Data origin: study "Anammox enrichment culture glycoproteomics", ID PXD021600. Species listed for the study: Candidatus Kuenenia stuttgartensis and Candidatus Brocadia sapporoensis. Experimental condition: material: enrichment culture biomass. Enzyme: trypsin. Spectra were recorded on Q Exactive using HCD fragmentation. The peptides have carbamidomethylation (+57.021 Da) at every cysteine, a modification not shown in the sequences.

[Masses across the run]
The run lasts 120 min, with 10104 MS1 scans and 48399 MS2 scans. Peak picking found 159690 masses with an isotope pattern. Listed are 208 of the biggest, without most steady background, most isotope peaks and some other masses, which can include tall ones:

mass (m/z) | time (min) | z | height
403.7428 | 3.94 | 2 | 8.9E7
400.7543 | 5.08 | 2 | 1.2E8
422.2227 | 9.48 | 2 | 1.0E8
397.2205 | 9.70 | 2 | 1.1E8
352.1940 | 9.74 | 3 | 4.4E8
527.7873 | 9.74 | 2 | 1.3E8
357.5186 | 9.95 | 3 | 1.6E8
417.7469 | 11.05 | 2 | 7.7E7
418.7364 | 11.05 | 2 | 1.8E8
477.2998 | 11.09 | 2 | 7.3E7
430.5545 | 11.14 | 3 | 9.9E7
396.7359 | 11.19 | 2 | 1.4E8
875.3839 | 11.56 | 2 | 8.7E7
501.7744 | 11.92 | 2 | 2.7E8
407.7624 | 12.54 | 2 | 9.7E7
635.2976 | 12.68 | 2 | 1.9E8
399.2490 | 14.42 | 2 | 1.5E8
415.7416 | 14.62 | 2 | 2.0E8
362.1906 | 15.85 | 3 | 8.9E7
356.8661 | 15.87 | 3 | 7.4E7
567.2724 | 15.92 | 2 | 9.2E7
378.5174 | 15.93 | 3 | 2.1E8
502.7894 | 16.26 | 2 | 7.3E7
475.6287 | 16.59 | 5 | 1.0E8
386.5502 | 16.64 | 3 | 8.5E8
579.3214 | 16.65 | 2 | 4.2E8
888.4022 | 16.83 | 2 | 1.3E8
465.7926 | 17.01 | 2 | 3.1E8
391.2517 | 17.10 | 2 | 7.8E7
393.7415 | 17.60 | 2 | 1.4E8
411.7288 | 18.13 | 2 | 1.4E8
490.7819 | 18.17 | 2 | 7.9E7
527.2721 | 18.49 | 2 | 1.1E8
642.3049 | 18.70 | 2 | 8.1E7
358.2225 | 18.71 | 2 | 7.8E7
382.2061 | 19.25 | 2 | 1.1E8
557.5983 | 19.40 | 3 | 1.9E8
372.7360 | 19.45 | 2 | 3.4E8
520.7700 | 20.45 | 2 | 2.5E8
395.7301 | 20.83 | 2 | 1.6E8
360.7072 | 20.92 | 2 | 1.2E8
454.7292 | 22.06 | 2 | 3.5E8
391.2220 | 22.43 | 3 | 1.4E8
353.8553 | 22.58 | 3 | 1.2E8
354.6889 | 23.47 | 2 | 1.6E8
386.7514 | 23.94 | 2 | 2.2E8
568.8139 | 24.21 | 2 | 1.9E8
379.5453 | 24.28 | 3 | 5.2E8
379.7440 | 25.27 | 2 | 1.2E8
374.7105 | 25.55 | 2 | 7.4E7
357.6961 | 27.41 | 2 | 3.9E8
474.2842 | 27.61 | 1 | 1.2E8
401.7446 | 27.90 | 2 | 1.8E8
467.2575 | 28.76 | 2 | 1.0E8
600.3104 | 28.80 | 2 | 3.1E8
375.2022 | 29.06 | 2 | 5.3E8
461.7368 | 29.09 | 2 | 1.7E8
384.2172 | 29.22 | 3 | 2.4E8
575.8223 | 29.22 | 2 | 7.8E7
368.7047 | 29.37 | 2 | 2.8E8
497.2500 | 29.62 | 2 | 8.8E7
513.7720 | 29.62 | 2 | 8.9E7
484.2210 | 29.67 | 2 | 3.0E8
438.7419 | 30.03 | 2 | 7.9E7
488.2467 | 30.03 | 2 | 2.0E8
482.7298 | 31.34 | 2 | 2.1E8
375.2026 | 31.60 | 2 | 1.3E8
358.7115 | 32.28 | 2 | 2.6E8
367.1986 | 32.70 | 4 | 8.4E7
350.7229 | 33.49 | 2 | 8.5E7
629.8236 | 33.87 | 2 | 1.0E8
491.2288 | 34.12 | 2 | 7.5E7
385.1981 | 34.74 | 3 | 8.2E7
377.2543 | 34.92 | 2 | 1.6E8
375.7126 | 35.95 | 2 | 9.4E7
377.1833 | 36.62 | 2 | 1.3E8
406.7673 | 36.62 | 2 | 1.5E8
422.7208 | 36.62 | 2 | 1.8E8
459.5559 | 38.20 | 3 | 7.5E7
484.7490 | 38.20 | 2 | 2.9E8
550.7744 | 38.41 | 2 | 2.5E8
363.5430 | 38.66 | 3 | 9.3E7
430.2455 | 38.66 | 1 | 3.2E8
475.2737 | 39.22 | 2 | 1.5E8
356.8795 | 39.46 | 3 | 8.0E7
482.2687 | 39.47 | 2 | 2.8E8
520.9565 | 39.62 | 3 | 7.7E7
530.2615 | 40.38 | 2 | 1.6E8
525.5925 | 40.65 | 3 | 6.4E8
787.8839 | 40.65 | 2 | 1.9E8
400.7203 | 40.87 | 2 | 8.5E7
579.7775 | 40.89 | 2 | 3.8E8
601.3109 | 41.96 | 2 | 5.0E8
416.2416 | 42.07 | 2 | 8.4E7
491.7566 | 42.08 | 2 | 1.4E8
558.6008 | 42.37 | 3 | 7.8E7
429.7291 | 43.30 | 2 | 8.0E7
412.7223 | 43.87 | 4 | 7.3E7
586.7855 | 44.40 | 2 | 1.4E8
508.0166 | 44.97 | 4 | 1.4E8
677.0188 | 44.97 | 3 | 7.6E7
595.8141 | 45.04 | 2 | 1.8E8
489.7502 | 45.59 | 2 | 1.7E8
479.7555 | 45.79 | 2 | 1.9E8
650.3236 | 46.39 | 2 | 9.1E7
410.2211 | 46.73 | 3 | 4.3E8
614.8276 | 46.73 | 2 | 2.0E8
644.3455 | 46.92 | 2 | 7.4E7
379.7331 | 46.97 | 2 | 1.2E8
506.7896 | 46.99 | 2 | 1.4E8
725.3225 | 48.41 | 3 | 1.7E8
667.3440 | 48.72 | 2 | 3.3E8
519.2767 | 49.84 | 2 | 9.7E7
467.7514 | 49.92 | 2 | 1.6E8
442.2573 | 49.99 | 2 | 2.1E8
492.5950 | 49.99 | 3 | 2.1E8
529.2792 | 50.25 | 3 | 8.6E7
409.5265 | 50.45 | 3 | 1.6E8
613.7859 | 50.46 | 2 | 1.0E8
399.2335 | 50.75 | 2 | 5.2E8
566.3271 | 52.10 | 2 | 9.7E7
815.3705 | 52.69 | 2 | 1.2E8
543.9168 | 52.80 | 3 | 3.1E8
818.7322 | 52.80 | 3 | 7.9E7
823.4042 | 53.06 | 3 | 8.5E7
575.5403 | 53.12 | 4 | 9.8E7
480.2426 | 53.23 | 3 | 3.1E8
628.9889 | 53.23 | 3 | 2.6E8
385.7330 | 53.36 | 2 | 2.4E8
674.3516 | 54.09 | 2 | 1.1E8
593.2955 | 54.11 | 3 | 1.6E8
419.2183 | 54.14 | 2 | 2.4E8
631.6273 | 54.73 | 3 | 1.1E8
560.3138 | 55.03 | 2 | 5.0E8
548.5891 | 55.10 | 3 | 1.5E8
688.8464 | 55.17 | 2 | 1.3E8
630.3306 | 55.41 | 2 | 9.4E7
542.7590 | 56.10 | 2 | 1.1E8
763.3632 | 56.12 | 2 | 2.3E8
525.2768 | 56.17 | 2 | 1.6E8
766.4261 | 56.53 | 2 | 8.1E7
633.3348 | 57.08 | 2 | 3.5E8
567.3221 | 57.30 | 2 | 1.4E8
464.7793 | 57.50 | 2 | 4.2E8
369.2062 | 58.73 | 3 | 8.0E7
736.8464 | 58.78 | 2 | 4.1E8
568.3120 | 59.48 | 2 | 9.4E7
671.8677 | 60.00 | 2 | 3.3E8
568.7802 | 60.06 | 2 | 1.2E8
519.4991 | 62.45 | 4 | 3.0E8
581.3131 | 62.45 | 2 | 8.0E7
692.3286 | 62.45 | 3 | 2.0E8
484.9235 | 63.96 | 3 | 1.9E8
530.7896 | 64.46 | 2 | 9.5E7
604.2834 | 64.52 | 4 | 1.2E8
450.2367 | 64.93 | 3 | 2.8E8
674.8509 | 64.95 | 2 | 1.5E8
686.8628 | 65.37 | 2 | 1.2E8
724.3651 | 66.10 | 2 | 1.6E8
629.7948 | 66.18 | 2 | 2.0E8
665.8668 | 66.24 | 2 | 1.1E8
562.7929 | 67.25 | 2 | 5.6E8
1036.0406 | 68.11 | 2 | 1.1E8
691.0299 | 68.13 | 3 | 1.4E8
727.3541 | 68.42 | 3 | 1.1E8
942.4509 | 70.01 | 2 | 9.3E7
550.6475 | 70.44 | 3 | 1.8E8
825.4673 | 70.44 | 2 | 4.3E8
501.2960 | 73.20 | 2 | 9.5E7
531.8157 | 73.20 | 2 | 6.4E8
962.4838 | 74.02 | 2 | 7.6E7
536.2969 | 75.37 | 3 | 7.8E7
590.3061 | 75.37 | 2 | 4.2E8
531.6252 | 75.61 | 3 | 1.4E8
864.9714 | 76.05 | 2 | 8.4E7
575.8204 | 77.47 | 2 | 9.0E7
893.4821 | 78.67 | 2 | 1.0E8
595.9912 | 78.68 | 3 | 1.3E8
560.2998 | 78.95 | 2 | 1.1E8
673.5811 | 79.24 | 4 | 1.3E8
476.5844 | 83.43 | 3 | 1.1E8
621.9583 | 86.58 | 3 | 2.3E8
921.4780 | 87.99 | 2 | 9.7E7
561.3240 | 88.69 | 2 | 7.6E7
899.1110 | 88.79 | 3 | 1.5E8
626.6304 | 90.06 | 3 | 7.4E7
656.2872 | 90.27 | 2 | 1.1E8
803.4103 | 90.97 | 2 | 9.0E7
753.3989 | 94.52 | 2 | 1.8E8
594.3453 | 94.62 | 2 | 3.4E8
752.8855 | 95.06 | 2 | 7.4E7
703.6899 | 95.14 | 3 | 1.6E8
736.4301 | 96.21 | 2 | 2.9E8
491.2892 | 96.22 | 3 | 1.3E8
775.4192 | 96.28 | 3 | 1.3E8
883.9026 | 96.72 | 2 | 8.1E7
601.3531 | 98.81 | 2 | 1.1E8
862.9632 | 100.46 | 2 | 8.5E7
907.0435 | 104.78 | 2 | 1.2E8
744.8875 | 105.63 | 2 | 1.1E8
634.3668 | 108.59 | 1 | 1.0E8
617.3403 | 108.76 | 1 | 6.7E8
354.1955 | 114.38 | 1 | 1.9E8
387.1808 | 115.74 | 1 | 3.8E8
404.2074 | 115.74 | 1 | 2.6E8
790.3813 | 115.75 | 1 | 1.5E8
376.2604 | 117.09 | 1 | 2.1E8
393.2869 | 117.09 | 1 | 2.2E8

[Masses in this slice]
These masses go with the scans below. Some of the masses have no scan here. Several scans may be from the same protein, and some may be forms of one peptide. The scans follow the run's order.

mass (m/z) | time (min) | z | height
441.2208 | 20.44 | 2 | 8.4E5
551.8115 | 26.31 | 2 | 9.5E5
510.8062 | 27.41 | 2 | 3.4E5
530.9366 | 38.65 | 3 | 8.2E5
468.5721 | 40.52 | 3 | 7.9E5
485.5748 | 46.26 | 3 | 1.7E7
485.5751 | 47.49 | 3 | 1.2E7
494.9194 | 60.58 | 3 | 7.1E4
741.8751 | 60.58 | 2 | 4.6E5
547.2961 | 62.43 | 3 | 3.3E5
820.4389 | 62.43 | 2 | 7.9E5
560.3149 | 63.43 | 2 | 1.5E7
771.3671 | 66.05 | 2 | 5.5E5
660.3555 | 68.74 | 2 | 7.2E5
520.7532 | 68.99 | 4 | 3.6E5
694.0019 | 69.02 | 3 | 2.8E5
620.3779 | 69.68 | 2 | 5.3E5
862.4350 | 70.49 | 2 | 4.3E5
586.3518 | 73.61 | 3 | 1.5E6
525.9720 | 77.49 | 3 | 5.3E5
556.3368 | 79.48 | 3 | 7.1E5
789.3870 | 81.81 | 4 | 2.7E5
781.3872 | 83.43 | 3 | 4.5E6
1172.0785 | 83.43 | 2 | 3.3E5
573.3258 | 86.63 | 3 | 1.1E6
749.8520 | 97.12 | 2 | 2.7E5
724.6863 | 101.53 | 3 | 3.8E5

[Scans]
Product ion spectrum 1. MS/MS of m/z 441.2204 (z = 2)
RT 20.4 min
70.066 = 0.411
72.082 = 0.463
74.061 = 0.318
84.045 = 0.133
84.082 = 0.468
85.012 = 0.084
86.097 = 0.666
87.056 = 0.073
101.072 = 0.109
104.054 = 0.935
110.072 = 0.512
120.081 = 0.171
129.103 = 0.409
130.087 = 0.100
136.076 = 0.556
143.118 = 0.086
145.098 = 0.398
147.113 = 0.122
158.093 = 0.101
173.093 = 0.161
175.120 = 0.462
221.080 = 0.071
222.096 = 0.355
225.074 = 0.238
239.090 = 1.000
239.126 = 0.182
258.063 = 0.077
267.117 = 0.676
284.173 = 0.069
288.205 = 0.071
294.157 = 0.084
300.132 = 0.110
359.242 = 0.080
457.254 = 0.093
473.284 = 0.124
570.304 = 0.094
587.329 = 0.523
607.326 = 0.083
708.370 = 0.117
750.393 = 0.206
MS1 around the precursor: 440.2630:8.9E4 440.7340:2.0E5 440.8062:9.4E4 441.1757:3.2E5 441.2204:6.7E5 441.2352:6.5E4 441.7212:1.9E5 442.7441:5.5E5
Best match: MYNNALR (confidence 99%)
From: Uncharacterized protein (KSMBR1_0730, Q1Q2C4, Kuenenia stuttgartiensis)
Ion assignments: y1 +R = 175.120, y2 +L = 288.205, y3 +A = 359.242, y4 +N = 473.284, y5 +N = 587.329, y6 +Y = 750.393, y1-NH3 = 158.093, y5-NH3 = 570.304, a2 = 267.117, internal NNA = 300.132, Imm-L/I = 86.097, Imm-N = 87.056, Imm-M = 104.054, Imm-Y = 136.076

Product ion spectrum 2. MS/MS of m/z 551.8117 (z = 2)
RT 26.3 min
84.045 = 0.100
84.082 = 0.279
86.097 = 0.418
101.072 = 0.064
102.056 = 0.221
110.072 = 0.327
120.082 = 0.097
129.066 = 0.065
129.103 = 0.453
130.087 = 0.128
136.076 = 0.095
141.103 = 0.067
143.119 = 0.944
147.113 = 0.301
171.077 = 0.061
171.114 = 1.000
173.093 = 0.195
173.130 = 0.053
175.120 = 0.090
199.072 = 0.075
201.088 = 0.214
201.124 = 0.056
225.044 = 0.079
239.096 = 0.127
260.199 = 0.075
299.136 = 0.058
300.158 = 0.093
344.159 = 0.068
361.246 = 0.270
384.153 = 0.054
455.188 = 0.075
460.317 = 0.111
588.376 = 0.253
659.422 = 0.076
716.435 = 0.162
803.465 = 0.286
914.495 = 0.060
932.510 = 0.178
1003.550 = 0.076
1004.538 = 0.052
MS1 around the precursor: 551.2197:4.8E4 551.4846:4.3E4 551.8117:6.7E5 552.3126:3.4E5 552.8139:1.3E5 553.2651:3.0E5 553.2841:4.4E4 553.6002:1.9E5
Best match: VAESGAGAVTIK (confidence 99%)
From: Dihydroorotate dehydrogenase (pyrD, Q1Q4L5, Kuenenia stuttgartiensis)
Ion assignments: y1 +K = 147.113, y2 +I = 260.199, y3 +T = 361.246, y4 +V = 460.317, y6 +GA = 588.376, y7 +A = 659.422, y8 +G = 716.435, y9 +S = 803.465, y10 +E = 932.510, y11 +A = 1003.550, b2 +VA = 171.114, b3 +E = 300.158, y1-H2O = 129.103, y1-NH3 = 130.087, y10-H2O = 914.495, a2 = 143.119, internal GA-CO = 101.072, internal GA = 129.066, internal AE-CO = 173.093, internal VT-CO = 173.130, internal AE = 201.088, internal VT = 201.124, Imm-E-H2O = 84.045, Imm-K-NH3 = 84.082, Imm-L/I = 86.097, Imm-E = 102.056

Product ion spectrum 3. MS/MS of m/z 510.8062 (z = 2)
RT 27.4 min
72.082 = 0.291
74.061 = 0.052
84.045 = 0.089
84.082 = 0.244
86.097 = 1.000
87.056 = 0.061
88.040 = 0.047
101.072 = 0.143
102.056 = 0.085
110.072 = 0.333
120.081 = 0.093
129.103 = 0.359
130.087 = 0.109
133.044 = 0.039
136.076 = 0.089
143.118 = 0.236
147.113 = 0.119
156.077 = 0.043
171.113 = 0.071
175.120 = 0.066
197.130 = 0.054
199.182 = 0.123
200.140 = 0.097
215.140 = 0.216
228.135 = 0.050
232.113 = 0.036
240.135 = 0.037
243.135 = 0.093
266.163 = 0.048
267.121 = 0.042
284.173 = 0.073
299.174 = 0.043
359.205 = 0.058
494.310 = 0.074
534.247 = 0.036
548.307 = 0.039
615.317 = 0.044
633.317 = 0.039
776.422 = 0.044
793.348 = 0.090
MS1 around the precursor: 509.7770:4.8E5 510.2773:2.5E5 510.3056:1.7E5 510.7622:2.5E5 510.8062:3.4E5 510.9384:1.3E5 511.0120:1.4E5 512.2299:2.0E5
Best match: AVQLNPLHK via the M+1 peak (confidence 75%)
From: Uncharacterized protein (KSMBR1_0730, Q1Q2C4, Kuenenia stuttgartiensis), if the peptide is right
Ion assignments: y1 +K = 147.113, y2 +H = 284.173, y4 +PL = 494.310, b2 +AV = 171.113, b3 +Q = 299.174, y1-H2O = 129.103, y1-NH3 = 130.087, y2-H2O = 266.163, a2 = 143.118, internal VQ-CO = 200.140, internal VQ = 228.135, Imm-V = 72.082, Imm-Q-NH3 = 84.045, Imm-K-NH3 = 84.082, Imm-L/I = 86.097, Imm-N = 87.056, Imm-Q = 101.072, Imm-H = 110.072

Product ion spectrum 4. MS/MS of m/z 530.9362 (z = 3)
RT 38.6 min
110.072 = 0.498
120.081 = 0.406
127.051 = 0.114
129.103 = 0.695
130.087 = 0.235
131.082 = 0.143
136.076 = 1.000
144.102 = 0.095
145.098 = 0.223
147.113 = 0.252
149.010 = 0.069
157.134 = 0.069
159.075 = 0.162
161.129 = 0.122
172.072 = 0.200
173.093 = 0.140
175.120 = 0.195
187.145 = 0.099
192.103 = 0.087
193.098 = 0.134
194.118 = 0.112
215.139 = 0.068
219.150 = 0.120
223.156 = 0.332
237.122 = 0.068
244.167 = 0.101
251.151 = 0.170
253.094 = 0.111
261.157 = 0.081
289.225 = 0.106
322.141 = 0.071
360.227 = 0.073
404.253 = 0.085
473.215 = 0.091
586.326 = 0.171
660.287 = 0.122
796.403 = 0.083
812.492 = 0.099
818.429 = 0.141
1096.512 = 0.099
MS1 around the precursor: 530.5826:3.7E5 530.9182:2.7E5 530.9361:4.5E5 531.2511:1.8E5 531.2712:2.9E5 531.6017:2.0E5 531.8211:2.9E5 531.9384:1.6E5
Best match: GNVHDHIGDIEASVK (confidence 90%)
From: Uncharacterized protein (KSMBR1_0730, Q1Q2C4, Kuenenia stuttgartiensis)
Ion assignments: y1 +K = 147.113, y4 +ASV = 404.253, y8 = 818.429, b2 +GN = 172.072, b6 = 660.287, b9++ +IGD = 473.215, y1-H2O = 129.103, y1-NH3 = 130.087, y4-NH3++ = 194.118, Imm-H = 110.072
Probable second peptide in the scan: HIILPEVGGK (2+, m/z 531.82): b2 = 251.151, y3 = 261.157, y4 = 360.227, y6 = 586.326, y8 = 812.492

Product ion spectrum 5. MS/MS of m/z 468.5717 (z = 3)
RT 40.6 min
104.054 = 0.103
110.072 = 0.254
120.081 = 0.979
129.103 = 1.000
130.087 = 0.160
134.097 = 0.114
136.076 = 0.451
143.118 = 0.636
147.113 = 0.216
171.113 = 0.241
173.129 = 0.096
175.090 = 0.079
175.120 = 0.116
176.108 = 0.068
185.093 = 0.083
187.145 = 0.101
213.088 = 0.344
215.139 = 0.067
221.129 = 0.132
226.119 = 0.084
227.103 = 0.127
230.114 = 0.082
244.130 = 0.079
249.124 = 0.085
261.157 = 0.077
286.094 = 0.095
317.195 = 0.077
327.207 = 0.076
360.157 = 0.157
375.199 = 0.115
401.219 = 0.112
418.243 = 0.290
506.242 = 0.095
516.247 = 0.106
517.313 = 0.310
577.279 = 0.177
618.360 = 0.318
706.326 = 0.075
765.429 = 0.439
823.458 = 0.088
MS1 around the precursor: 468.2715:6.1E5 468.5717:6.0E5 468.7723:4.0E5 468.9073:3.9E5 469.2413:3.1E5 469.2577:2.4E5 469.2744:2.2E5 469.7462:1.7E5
Best match: LKPDFPEAMNNK (confidence 98%)
From: Uncharacterized protein (KSMBR1_0730, Q1Q2C4, Kuenenia stuttgartiensis)
Ion assignments: y1 +K = 147.113, y2 +N = 261.157, y3 +N = 375.199, y4 +M = 506.242, y5 +A = 577.279, y6 +E = 706.326, y1-H2O = 129.103, y1-NH3 = 130.087, y2-NH3 = 244.130, internal PDF = 360.157, Imm-M = 104.054, Imm-F = 120.081

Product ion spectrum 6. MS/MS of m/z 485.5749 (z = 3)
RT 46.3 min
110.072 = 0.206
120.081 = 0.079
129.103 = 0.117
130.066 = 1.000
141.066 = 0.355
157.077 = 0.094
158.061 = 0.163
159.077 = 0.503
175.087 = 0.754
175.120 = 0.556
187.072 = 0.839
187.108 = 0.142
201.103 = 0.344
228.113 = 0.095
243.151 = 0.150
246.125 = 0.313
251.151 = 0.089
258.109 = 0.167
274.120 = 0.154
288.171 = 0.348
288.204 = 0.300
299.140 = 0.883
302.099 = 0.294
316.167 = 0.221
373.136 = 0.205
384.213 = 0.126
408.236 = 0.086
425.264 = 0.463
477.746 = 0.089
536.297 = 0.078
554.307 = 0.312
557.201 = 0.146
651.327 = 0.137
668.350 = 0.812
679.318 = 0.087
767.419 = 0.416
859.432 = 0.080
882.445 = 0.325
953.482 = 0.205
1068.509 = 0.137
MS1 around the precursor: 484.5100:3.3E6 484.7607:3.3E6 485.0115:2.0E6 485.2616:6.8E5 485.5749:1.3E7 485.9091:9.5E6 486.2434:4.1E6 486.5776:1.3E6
Best match: KGICGADAN(deam)TFAAR via the M+2 peak (confidence 35%); else KGICGADANTFAAR via the M+3 peak (confidence 10%)
The 1 Da shift has two readings: isotope or deamidation.
From: Carbon monoxide dehydrogenase (BIY37_00945, A0A1V6M380, Candidatus Brocadia), if the peptide is right
Ion assignments (top candidate): y1 +R = 175.120, Imm-F = 120.081

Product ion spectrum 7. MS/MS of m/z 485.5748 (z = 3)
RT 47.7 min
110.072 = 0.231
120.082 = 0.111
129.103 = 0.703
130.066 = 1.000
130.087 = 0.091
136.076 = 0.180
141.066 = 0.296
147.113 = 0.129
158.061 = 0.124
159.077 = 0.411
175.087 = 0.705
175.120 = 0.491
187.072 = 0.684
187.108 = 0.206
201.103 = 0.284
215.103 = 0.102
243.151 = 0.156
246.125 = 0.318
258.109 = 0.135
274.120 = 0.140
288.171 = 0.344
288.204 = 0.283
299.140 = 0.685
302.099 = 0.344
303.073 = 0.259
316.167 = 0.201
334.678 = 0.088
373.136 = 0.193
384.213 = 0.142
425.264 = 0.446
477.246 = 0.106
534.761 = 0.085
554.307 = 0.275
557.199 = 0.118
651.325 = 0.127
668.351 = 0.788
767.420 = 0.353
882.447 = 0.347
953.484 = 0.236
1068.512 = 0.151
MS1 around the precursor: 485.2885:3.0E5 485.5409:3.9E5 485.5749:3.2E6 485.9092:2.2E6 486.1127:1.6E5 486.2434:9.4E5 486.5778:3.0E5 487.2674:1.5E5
Best match: KGICGADAN(deam)TFAAR via the M+2 peak (confidence 40%); else KGICGADANTFAAR via the M+3 peak (confidence 10%)
The 1 Da shift has two readings: isotope or deamidation.
From: Carbon monoxide dehydrogenase (BIY37_00945, A0A1V6M380, Candidatus Brocadia), if the peptide is right
Ion assignments (top candidate): y1 +R = 175.120, Imm-F = 120.082

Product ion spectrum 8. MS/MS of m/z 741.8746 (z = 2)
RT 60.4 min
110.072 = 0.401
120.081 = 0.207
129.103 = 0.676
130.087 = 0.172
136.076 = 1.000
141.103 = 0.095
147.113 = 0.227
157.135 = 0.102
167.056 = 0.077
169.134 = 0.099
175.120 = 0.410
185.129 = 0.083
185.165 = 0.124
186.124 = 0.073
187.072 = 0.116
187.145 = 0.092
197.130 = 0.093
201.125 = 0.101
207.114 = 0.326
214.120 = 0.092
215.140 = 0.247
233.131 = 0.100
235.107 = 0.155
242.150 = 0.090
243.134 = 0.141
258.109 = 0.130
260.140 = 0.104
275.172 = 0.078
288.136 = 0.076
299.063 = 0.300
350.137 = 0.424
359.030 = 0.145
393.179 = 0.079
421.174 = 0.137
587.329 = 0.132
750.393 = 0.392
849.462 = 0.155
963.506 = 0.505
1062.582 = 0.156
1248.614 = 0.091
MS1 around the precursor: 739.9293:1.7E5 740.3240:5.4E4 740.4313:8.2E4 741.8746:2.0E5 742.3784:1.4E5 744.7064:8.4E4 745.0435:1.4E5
Best match: YADAVNVYNNALR (confidence 99%)
From: Uncharacterized protein (KSMBR1_0730, Q1Q2C4, Kuenenia stuttgartiensis)
Ion assignments: y1 +R = 175.120, y5 = 587.329, y6 +Y = 750.393, y7 +V = 849.462, y8 +N = 963.506, y9 +V = 1062.582, b2 +YA = 235.107, b3 +D = 350.137, b4 +A = 421.174, a2 = 207.114, a4 = 393.179, internal AL-CO = 157.135, internal AL = 185.129, internal VN-CO = 186.124, internal AD = 187.072, internal VN = 214.120, internal ADA = 258.109, Imm-Y = 136.076

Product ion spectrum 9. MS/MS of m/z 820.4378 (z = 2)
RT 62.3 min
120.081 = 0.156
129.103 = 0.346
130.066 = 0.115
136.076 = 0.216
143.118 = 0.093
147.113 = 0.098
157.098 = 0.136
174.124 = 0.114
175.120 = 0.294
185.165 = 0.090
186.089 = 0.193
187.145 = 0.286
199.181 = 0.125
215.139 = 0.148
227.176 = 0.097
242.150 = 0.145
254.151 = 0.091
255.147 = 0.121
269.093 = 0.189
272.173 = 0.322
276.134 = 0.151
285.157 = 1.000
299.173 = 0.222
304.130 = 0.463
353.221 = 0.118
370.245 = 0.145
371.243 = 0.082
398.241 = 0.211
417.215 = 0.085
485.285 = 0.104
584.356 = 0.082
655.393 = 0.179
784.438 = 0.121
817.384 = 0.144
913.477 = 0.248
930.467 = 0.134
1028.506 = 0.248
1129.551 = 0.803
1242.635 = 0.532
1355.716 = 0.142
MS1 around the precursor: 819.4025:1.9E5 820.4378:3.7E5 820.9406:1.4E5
Best match: VGQIITDEEAVNVPR (confidence 99%)
From: Uncharacterized protein (KSMBR1_0730, Q1Q2C4, Kuenenia stuttgartiensis)
Ion assignments: y1 +R = 175.120, y2 +P = 272.173, y3 +V = 371.243, y4 +N = 485.285, y5 +V = 584.356, y6 +A = 655.393, y7 +E = 784.438, y8 +E = 913.477, y9 +D = 1028.506, y10 +T = 1129.551, y11 +I = 1242.635, y12 +I = 1355.716, b2 +VG = 157.098, b3 +Q = 285.157, b4 +I = 398.241, y2-NH3 = 255.147, a2 = 129.103, a4 = 370.245, internal GQ = 186.089, internal IT-CO = 187.145, internal II-CO = 199.181, internal IT = 215.139, internal II = 227.176, internal QI = 242.150, internal GQI = 299.173

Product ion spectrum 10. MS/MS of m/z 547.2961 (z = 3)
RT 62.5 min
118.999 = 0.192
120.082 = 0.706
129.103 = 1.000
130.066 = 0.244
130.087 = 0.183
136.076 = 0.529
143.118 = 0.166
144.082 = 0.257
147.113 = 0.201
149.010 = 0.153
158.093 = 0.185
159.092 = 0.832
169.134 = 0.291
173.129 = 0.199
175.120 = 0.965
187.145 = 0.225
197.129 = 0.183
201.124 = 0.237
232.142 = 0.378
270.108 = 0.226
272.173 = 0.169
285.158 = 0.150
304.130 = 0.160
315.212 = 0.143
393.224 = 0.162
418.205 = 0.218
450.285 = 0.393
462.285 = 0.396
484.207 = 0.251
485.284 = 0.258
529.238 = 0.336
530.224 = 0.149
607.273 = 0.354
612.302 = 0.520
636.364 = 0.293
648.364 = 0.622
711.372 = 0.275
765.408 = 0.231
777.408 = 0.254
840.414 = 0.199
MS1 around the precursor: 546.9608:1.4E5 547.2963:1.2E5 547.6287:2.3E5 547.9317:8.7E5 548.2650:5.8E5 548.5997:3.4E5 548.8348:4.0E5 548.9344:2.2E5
Same neutral mass as scan 9, in a different charge state and at about the same time. The peaks in common include that scan's b3, y1, y2 and y4.
Best match: VGQIITDEEAVNVPR (confidence 90%)
From: Uncharacterized protein (KSMBR1_0730, Q1Q2C4, Kuenenia stuttgartiensis)
Ion assignments: y1 +R = 175.120, y2 +P = 272.173, y4 +NV = 485.284, b3 +VGQ = 285.158, y1-NH3 = 158.093, a2 = 129.103

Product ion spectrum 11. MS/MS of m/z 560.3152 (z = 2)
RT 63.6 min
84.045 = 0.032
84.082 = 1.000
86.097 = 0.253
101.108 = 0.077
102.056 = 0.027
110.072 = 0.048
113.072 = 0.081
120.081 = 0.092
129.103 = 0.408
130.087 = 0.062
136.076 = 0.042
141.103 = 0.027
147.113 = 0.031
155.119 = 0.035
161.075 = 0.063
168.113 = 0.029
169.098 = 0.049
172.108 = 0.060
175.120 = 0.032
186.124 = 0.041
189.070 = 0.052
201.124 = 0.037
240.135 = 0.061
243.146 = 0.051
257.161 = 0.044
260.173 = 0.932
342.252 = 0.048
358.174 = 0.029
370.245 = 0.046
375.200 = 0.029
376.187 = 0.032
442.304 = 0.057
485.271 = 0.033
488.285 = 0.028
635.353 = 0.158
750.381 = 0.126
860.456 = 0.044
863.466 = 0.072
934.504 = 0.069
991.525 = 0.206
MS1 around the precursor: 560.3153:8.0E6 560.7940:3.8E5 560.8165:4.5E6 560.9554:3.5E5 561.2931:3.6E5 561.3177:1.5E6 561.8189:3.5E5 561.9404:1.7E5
Best match: KQLTM(ox)VEVR (confidence 80%)
From: AsmA-like C-terminal domain-containing protein (BIY37_08820, A0A1V6LZ33, Candidatus Brocadia), if the peptide is right
Ion assignments: y1 +R = 175.120, y6 = 750.381, y7 +L = 863.466, y8 +Q = 991.525, b2 +KQ = 257.161, b3 +L = 370.245, y4-NH3 = 485.271, b2-NH3 = 240.135, a1 = 101.108, a3 = 342.252, Imm-E-H2O = 84.045, Imm-K-NH3 = 84.082, Imm-L/I = 86.097, Imm-E = 102.056

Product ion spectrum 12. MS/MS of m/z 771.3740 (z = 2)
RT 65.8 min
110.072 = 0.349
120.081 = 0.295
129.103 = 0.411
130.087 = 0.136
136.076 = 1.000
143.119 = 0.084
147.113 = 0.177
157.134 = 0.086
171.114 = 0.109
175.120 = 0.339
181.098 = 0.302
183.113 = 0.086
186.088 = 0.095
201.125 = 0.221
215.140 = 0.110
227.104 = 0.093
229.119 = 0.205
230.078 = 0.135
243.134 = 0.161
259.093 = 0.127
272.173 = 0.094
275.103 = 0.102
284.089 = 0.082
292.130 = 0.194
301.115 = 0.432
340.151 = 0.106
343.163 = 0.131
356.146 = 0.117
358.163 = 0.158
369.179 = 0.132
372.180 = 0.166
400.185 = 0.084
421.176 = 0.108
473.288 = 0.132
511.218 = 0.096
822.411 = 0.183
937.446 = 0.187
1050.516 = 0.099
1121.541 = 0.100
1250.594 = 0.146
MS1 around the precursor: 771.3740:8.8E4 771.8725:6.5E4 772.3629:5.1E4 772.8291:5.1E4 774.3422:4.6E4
Best match: YQEALDAYDNALR (confidence 90%)
From: Uncharacterized protein (KSMBR1_0730, Q1Q2C4, Kuenenia stuttgartiensis)
Ion assignments: y1 +R = 175.120, y4 +NAL = 473.288, y7 +AYD = 822.411, y8 +D = 937.446, y9 +L = 1050.516, y10 +A = 1121.541, y11 +E = 1250.594, b2 +YQ = 292.130, b3 +E = 421.176, b2-NH3 = 275.103, internal DNA = 301.115, Imm-Y = 136.076

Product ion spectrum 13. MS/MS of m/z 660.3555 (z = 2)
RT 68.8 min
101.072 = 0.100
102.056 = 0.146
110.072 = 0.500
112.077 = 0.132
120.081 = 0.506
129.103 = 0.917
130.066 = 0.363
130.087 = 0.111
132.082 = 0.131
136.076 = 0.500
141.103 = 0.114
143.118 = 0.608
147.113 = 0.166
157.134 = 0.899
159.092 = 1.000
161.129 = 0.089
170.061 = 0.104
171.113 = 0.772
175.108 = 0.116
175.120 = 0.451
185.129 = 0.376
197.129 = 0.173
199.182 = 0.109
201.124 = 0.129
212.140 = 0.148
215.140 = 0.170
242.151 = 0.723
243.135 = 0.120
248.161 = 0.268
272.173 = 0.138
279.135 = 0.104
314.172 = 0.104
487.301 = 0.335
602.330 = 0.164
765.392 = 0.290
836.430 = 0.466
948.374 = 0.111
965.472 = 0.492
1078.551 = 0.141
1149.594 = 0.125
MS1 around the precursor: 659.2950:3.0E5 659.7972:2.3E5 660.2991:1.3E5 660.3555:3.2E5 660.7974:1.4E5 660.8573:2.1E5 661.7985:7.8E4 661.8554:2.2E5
Best match: GIALEAYDQAIR (confidence 99%)
From: Uncharacterized protein (KSMBR1_0730, Q1Q2C4, Kuenenia stuttgartiensis)
Ion assignments: y1 +R = 175.120, y4 +QAI = 487.301, y5 +D = 602.330, y6 +Y = 765.392, y7 +A = 836.430, y8 +E = 965.472, y9 +L = 1078.551, y10 +A = 1149.594, b2 +GI = 171.113, b3 +A = 242.151, a2 = 143.118, internal IA-CO = 157.134, internal IA = 185.129, internal LE-CO = 215.140, internal LE = 243.135, internal ALE = 314.172, Imm-Q = 101.072, Imm-E = 102.056, Imm-Y = 136.076

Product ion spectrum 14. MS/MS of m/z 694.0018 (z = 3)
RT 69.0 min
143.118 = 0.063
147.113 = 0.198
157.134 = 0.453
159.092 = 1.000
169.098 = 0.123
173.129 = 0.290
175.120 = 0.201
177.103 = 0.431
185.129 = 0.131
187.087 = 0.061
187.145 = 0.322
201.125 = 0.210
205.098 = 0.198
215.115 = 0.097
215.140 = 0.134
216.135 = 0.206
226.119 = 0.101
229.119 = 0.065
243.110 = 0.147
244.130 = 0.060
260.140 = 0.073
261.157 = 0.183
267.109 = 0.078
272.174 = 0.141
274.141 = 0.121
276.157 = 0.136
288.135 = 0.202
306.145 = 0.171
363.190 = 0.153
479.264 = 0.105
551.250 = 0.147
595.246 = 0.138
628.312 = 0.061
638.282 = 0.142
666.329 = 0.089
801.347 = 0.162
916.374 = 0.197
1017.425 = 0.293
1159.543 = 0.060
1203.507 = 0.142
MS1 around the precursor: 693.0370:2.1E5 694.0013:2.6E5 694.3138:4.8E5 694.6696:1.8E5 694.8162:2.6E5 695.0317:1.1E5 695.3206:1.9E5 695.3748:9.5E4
Best match: GFTLADMGKHEEAVDAFNK (confidence 90%)
From: Uncharacterized protein (KSMBR1_0730, Q1Q2C4, Kuenenia stuttgartiensis)
Ion assignments: y1 +K = 147.113, y2 +N = 261.157, y4 +AF = 479.264, y10 = 1159.543, b2 +GF = 205.098, b3 +T = 306.145, y2-NH3 = 244.130, b2-H2O = 187.087, b3-H2O = 288.135, a2 = 177.103

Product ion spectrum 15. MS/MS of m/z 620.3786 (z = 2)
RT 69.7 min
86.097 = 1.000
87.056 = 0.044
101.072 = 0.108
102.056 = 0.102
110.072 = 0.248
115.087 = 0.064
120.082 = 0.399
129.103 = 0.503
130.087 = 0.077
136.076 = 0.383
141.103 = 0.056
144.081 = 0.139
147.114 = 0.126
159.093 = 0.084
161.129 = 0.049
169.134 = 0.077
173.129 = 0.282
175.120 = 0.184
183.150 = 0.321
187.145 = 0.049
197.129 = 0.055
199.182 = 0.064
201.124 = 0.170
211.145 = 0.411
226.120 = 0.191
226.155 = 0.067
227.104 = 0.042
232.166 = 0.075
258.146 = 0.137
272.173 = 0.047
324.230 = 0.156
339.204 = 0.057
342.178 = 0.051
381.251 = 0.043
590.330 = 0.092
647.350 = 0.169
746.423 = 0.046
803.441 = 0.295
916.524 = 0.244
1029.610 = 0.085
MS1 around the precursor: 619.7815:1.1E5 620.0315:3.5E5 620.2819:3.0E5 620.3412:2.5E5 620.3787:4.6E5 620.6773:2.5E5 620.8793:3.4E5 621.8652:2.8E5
Best match: IPIIGVGGISTGR (confidence 99%)
From: Dihydroorotate dehydrogenase (pyrD, Q1Q4L5, Kuenenia stuttgartiensis)
Ion assignments: y1 +R = 175.120, y6 = 590.330, y7 +G = 647.350, y8 +V = 746.423, y9 +G = 803.441, y10 +I = 916.524, y11 +I = 1029.610, b2 +IP = 211.145, b3 +I = 324.230, a2 = 183.150, internal IS-CO = 173.129, internal IS = 201.124, internal GIS = 258.146, internal PIIG = 381.251, Imm-L/I = 86.097

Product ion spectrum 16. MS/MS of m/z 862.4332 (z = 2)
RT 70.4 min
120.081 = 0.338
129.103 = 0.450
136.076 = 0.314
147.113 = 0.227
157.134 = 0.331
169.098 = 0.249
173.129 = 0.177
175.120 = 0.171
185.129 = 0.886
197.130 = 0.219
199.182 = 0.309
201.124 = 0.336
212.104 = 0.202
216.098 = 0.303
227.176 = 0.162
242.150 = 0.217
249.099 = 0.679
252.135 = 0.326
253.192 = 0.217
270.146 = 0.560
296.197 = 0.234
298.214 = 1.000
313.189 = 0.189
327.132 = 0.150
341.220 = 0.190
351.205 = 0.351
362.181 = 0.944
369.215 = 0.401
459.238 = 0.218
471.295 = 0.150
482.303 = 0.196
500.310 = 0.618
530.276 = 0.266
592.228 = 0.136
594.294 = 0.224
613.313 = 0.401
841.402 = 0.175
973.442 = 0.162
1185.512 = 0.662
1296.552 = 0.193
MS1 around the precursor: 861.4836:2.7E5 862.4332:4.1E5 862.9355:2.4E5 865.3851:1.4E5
Best match: ALIIQPDSYETMTNK (confidence 90%)
From: Uncharacterized protein (KSMBR1_0730, Q1Q2C4, Kuenenia stuttgartiensis)
Ion assignments: y1 +K = 147.113, y5 = 594.294, y8 +SYE = 973.442, y10 +PD = 1185.512, b2 +AL = 185.129, b3 +I = 298.214, y1-H2O = 129.103, y11-NH3 = 1296.552, a2 = 157.134, internal PDSYE = 592.228, Imm-Y = 136.076

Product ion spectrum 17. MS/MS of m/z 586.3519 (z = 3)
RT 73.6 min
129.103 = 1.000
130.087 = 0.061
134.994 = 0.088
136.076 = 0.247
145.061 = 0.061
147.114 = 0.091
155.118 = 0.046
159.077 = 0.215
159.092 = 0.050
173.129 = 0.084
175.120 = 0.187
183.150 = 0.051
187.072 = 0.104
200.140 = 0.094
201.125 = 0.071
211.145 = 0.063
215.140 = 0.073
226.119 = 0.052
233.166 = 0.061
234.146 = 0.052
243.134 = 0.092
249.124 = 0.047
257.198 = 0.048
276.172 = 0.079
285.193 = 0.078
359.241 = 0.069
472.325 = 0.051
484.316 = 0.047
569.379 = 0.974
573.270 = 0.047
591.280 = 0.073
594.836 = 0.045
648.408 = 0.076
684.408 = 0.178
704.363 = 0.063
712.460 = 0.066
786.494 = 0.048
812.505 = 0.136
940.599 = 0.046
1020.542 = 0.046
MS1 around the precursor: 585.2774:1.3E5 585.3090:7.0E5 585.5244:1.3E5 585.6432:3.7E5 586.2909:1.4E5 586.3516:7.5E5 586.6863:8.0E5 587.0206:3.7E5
Best match: unidentified

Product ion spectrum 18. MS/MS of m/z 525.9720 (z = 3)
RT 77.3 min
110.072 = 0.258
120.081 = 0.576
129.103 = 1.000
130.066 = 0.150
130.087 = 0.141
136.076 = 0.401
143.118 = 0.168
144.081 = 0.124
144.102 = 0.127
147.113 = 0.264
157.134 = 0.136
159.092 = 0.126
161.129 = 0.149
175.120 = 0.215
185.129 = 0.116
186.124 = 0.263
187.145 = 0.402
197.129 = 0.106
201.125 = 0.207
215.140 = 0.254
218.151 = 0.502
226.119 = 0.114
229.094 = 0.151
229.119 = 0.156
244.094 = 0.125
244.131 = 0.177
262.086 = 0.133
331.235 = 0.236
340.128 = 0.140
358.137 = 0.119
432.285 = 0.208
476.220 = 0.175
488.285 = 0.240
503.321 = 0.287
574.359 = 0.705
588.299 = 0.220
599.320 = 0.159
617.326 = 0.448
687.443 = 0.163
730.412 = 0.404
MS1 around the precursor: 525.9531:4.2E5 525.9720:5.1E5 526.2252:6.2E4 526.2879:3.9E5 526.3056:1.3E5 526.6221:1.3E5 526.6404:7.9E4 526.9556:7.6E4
Best match: unknown

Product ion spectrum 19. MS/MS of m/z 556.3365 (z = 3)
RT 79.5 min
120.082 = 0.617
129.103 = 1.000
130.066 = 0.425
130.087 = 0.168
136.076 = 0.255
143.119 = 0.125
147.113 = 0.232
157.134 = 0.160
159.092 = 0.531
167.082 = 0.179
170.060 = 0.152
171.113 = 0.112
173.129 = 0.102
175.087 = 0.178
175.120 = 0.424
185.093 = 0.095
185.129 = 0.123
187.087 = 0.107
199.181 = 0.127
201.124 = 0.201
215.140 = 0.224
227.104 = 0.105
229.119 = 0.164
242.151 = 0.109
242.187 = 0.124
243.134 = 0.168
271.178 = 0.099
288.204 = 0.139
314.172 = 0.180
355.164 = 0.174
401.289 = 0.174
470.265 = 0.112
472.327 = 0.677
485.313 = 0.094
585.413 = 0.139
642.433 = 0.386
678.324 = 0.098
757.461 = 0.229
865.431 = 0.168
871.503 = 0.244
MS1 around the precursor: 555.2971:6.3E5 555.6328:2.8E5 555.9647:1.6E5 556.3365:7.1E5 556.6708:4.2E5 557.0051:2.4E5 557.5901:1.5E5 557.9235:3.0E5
Best match: IKLEALQNN(deam)GIALIR (confidence 90%)
From: Uncharacterized protein (KSMBR1_0730, Q1Q2C4, Kuenenia stuttgartiensis)
Ion assignments: y1 +R = 175.120, y2 +I = 288.204, y3 +L = 401.289, y4 +A = 472.327, y5 +I = 585.413, y6 +G = 642.433, y7 +N(deam) = 757.461, y8 +N = 871.503, b2 +IK = 242.187, y2-NH3 = 271.178, internal GIA = 242.151, internal LEA = 314.172

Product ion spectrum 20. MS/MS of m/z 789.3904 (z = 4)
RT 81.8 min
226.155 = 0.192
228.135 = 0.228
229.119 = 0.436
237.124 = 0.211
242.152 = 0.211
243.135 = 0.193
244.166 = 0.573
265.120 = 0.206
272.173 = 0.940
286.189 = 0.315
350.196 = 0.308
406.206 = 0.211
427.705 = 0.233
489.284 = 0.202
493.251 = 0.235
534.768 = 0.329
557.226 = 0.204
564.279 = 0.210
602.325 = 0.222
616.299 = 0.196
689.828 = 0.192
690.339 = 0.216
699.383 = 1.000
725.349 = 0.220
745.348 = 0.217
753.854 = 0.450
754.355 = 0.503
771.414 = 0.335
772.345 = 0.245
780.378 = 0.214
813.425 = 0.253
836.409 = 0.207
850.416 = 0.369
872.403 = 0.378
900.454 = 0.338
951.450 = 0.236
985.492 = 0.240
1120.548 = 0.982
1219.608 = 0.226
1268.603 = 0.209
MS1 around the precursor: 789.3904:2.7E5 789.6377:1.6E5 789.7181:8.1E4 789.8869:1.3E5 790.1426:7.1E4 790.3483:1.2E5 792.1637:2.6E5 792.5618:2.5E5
Best match: EGHHNPTVITYEAGMLNAVGYSNPGVEAAR (confidence 90%)
From: Dihydroorotate dehydrogenase (pyrD, Q1Q4L5, Kuenenia stuttgartiensis)
Ion assignments: y6 = 602.325, y7 +P = 699.383, y7++ = 350.196, y8 +N = 813.425, y9 +S = 900.454, y11 +GY = 1120.548, y12 +V = 1219.608, b8 = 872.403, b9 +I = 985.492, b9++ = 493.251, b12++ +TYE = 689.828, b13++ +A = 725.349, b14++ +G = 753.854, b5-H2O = 557.226, b8-H2O++ = 427.705, b10-H2O++ = 534.768, b11-H2O++ = 616.299, b14-NH3++ = 745.348, b24-NH3++ = 1268.603, internal LN = 228.135, internal VE = 229.119, internal TY-CO = 237.124, internal TY = 265.120, b14++ 13C = 754.355

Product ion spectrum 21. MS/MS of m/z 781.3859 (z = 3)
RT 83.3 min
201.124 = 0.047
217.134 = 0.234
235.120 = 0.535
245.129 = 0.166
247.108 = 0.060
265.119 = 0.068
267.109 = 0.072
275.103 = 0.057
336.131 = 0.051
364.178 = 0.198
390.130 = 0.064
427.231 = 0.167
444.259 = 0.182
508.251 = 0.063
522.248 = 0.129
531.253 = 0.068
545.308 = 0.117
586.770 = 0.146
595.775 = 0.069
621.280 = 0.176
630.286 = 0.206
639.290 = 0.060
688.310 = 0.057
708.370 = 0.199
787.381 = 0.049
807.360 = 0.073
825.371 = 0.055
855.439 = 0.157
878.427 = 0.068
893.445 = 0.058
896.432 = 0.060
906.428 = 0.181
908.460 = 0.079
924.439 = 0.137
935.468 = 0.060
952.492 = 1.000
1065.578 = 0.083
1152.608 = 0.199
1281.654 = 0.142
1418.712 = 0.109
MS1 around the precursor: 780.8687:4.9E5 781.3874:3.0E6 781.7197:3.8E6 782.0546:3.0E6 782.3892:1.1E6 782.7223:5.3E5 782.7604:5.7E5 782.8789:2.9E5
Best match: MLWEKYQPEGRVSAFCNAR (confidence 55%)
From: AsmA-like C-terminal domain-containing protein (BIY37_08820, A0A1V6LZ33, Candidatus Brocadia), if the peptide is right
Ion assignments: y7 = 825.371, y8 +V = 924.439, b2 +ML = 245.129, b11 = 1418.712, y7-H2O = 807.360, y8-H2O = 906.428, a2 = 217.134

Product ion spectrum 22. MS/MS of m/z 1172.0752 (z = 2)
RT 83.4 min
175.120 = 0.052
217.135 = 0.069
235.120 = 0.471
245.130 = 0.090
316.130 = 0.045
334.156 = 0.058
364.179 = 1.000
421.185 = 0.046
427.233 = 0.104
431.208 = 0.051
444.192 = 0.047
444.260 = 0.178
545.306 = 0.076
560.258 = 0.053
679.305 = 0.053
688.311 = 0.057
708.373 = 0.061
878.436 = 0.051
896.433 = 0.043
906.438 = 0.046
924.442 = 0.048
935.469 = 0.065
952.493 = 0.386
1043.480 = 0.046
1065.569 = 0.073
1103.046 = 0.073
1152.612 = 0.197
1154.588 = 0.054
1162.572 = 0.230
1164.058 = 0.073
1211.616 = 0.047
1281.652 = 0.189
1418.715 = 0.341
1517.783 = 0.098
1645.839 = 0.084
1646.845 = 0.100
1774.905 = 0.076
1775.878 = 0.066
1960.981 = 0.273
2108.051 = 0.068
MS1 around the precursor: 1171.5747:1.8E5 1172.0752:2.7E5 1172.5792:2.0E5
Best match: MLWEKYQPEGRVSAFCNAR via the M+1 peak (confidence 75%)
From: AsmA-like C-terminal domain-containing protein (BIY37_08820, A0A1V6LZ33, Candidatus Brocadia), if the peptide is right
Ion assignments: y1 +R = 175.120, y8 = 924.442, b2 +ML = 245.130, b3 +W = 431.208, b4 +E = 560.258, b11 = 1418.715, b12 +V = 1517.783, y8-H2O = 906.438, a2 = 217.135, prec-H2O++ = 1162.572

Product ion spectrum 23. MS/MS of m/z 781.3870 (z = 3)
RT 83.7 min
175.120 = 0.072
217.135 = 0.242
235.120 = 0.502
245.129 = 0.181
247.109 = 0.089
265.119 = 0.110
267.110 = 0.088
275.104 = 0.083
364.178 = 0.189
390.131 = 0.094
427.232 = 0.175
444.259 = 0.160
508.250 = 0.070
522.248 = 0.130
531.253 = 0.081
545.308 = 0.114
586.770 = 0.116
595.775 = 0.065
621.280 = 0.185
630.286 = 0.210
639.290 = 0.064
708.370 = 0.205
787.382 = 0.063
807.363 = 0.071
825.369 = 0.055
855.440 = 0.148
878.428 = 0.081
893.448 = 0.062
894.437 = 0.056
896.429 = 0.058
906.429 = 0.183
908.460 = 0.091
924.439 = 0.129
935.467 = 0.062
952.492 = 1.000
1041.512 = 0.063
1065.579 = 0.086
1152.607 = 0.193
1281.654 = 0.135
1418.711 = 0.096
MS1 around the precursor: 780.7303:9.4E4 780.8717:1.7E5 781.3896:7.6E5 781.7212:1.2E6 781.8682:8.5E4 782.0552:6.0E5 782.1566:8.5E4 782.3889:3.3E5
Best match: MLWEKYQPEGRVSAFCNAR (confidence 60%)
From: AsmA-like C-terminal domain-containing protein (BIY37_08820, A0A1V6LZ33, Candidatus Brocadia), if the peptide is right
Ion assignments: y1 +R = 175.120, y7 = 825.369, y8 +V = 924.439, b2 +ML = 245.129, y7-H2O = 807.363, y8-H2O = 906.429, a2 = 217.135

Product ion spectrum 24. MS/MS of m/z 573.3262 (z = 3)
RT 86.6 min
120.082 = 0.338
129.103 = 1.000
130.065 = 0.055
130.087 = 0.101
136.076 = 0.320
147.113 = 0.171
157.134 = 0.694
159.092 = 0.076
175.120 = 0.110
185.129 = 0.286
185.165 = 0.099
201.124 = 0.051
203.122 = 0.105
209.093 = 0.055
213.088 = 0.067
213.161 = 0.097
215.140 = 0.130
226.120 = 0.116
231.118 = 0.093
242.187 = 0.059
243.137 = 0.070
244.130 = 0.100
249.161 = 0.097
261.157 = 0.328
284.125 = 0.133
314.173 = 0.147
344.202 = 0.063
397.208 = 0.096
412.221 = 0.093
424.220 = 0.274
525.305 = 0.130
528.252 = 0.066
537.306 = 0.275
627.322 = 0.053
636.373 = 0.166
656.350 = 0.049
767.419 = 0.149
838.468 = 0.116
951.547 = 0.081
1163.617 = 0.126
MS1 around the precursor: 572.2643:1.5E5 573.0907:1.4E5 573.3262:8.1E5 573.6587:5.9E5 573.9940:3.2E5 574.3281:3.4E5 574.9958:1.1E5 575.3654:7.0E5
Best match: ALEIKPDALMVLYNK (confidence 99%)
From: Uncharacterized protein (KSMBR1_0730, Q1Q2C4, Kuenenia stuttgartiensis)
Ion assignments: y1 +K = 147.113, y2 +N = 261.157, y3 +Y = 424.220, y4 +L = 537.306, y5 +V = 636.373, y10 = 1163.617, b2 +AL = 185.129, b3 +E = 314.173, b8 = 838.468, b9 +L = 951.547, y1-H2O = 129.103, y1-NH3 = 130.087, y2-NH3 = 244.130, a2 = 157.134, internal VL-CO = 185.165, internal MV-CO = 203.122, internal PD = 213.088, internal VL = 213.161, internal LE-CO = 215.140, internal MV = 231.118, internal IK = 242.187, internal LE = 243.137, internal PDA = 284.125, internal LMV = 344.202, internal PDAL = 397.208, internal KPDA = 412.221, internal PDALM = 528.252, internal PDALMV = 627.322, Imm-Y = 136.076

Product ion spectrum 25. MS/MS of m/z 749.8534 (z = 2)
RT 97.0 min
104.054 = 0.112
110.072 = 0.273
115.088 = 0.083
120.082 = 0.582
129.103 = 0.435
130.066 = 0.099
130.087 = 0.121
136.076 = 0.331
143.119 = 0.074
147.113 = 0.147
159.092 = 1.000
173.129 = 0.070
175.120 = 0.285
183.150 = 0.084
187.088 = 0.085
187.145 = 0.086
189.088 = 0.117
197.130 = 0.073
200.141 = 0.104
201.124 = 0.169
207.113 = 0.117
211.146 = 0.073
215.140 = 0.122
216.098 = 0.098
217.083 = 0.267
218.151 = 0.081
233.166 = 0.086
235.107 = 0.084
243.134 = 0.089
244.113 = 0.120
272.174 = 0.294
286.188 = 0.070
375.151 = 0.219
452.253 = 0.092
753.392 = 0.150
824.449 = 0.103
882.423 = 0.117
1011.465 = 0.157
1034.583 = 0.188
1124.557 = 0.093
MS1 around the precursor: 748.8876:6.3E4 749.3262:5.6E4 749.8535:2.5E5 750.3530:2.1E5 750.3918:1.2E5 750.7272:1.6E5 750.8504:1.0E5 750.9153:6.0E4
Best match: MGWLEEATESFAK (confidence 99%)
From: Uncharacterized protein (KSMBR1_0730, Q1Q2C4, Kuenenia stuttgartiensis)
Ion assignments: y1 +K = 147.113, y2 +A = 218.151, y4 +SF = 452.253, y8 = 882.423, y9 +E = 1011.465, y10 +L = 1124.557, b3 +MGW = 375.151, y1-H2O = 129.103, y1-NH3 = 130.087, y2-H2O = 200.141, y2-NH3 = 201.124, internal ES-CO = 189.088, internal SF-CO = 207.113, internal LE-CO = 215.140, internal ES = 217.083, internal SF = 235.107, internal LE = 243.134, Imm-M = 104.054, Imm-F = 120.082, Imm-W = 159.092

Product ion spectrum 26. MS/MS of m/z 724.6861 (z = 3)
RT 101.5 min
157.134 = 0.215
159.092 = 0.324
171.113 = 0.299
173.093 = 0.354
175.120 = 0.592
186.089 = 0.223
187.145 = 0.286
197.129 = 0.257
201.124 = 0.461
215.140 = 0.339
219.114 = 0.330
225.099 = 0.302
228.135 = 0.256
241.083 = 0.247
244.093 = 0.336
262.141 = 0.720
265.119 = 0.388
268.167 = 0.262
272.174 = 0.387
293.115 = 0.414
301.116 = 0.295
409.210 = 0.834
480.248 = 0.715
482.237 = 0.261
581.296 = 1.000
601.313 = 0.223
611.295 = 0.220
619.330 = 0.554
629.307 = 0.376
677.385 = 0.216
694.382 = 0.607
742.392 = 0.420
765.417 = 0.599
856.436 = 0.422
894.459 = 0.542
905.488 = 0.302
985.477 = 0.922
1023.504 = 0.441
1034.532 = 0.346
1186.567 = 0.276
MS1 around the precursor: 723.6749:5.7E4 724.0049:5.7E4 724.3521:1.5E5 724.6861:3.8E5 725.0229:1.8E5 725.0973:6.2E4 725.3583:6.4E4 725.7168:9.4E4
Best match: GISHSFLNEYEEALTAFDK via the M+1 peak (confidence 99%)
From: Uncharacterized protein (KSMBR1_0730, Q1Q2C4, Kuenenia stuttgartiensis)
Ion assignments: y2 +DK = 262.141, y3 +F = 409.210, y4 +A = 480.248, y5 +T = 581.296, y6 +L = 694.382, y7 +A = 765.417, y8 +E = 894.459, y9 +E = 1023.504, y10 +Y = 1186.567, b2 +GI = 171.113, b5 +SHS = 482.237, b6 +F = 629.307, b7 +L = 742.392, b8 +N = 856.436, b9 +E = 985.477, b6-H2O = 611.295, a6 = 601.313, internal TA = 173.093, internal LT-CO = 187.145, internal LT-H2O = 197.129, internal IS = 201.124, internal LT = 215.140, internal AF = 219.114, internal SH = 225.099, internal LN = 228.135, internal NE = 244.093, internal EY-CO = 265.119, internal EY = 293.115

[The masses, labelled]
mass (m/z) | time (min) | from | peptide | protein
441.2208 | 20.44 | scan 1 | MYNNALR | Uncharacterized protein (Q1Q2C4)
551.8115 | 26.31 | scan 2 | VAESGAGAVTIK | pyrD
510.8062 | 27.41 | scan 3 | AVQLNPLHK via the M+1 peak (uncertain) | Uncharacterized protein (Q1Q2C4), if the peptide is right
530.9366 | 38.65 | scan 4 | GNVHDHIGDIEASVK | Uncharacterized protein (Q1Q2C4)
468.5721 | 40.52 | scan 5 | LKPDFPEAMNNK | Uncharacterized protein (Q1Q2C4)
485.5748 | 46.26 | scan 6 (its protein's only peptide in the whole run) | KGICGADAN(deam)TFAAR via the M+2 peak (only a guess) | Carbon monoxide dehydrogenase (A0A1V6M380), if the peptide is right (rests on one peptide)
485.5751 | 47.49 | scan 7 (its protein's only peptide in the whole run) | KGICGADAN(deam)TFAAR via the M+2 peak (only a guess) | Carbon monoxide dehydrogenase (A0A1V6M380), if the peptide is right (rests on one peptide)
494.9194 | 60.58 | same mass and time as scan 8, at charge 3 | YADAVNVYNNALR | Uncharacterized protein (Q1Q2C4)
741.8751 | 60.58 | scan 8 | YADAVNVYNNALR | Uncharacterized protein (Q1Q2C4)
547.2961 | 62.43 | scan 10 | VGQIITDEEAVNVPR | Uncharacterized protein (Q1Q2C4)
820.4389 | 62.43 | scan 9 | VGQIITDEEAVNVPR | Uncharacterized protein (Q1Q2C4)
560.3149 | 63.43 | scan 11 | KQLTM(ox)VEVR (uncertain) | AsmA-like C-terminal domain-containing protein (A0A1V6LZ33), if the peptide is right
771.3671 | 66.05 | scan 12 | YQEALDAYDNALR | Uncharacterized protein (Q1Q2C4)
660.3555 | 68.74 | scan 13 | GIALEAYDQAIR | Uncharacterized protein (Q1Q2C4)
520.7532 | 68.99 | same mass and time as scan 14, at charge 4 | GFTLADMGKHEEAVDAFNK | Uncharacterized protein (Q1Q2C4)
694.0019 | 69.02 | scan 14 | GFTLADMGKHEEAVDAFNK | Uncharacterized protein (Q1Q2C4)
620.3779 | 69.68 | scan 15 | IPIIGVGGISTGR | pyrD
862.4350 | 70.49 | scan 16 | ALIIQPDSYETMTNK | Uncharacterized protein (Q1Q2C4)
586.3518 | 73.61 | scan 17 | unlabelled | -
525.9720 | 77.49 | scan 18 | unlabelled | -
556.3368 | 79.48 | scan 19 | IKLEALQNN(deam)GIALIR | Uncharacterized protein (Q1Q2C4)
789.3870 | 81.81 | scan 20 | EGHHNPTVITYEAGMLNAVGYSNPGVEAAR | pyrD
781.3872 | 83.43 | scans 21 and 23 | MLWEKYQPEGRVSAFCNAR (uncertain) | AsmA-like C-terminal domain-containing protein (A0A1V6LZ33), if the peptide is right
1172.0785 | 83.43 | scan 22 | MLWEKYQPEGRVSAFCNAR via the M+1 peak (uncertain) | AsmA-like C-terminal domain-containing protein (A0A1V6LZ33), if the peptide is right
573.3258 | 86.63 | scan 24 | ALEIKPDALMVLYNK | Uncharacterized protein (Q1Q2C4)
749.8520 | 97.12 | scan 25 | MGWLEEATESFAK | Uncharacterized protein (Q1Q2C4)
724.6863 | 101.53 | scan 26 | GISHSFLNEYEEALTAFDK via the M+1 peak | Uncharacterized protein (Q1Q2C4)

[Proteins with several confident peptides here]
- Scans 1, 4, 5, 8, 9, 10, 12, 13, 14, 16, 19, 24, 25 and 26: 13 peptides of Uncharacterized protein (KSMBR1_0730, Q1Q2C4, Kuenenia stuttgartiensis). These scans cover residues 123-152, 183-194, 241-259, 328-342, 383-410, 414-428, 432-444, 457-475, 500-524 and 540-546 of its 610 residues. Scan 3 may belong here too.
- Scans 2, 15 and 20: 3 peptides of Dihydroorotate dehydrogenase (pyrD, Q1Q4L5, Kuenenia stuttgartiensis). These scans cover residues 36-47, 55-84 and 239-251 of its 306 residues.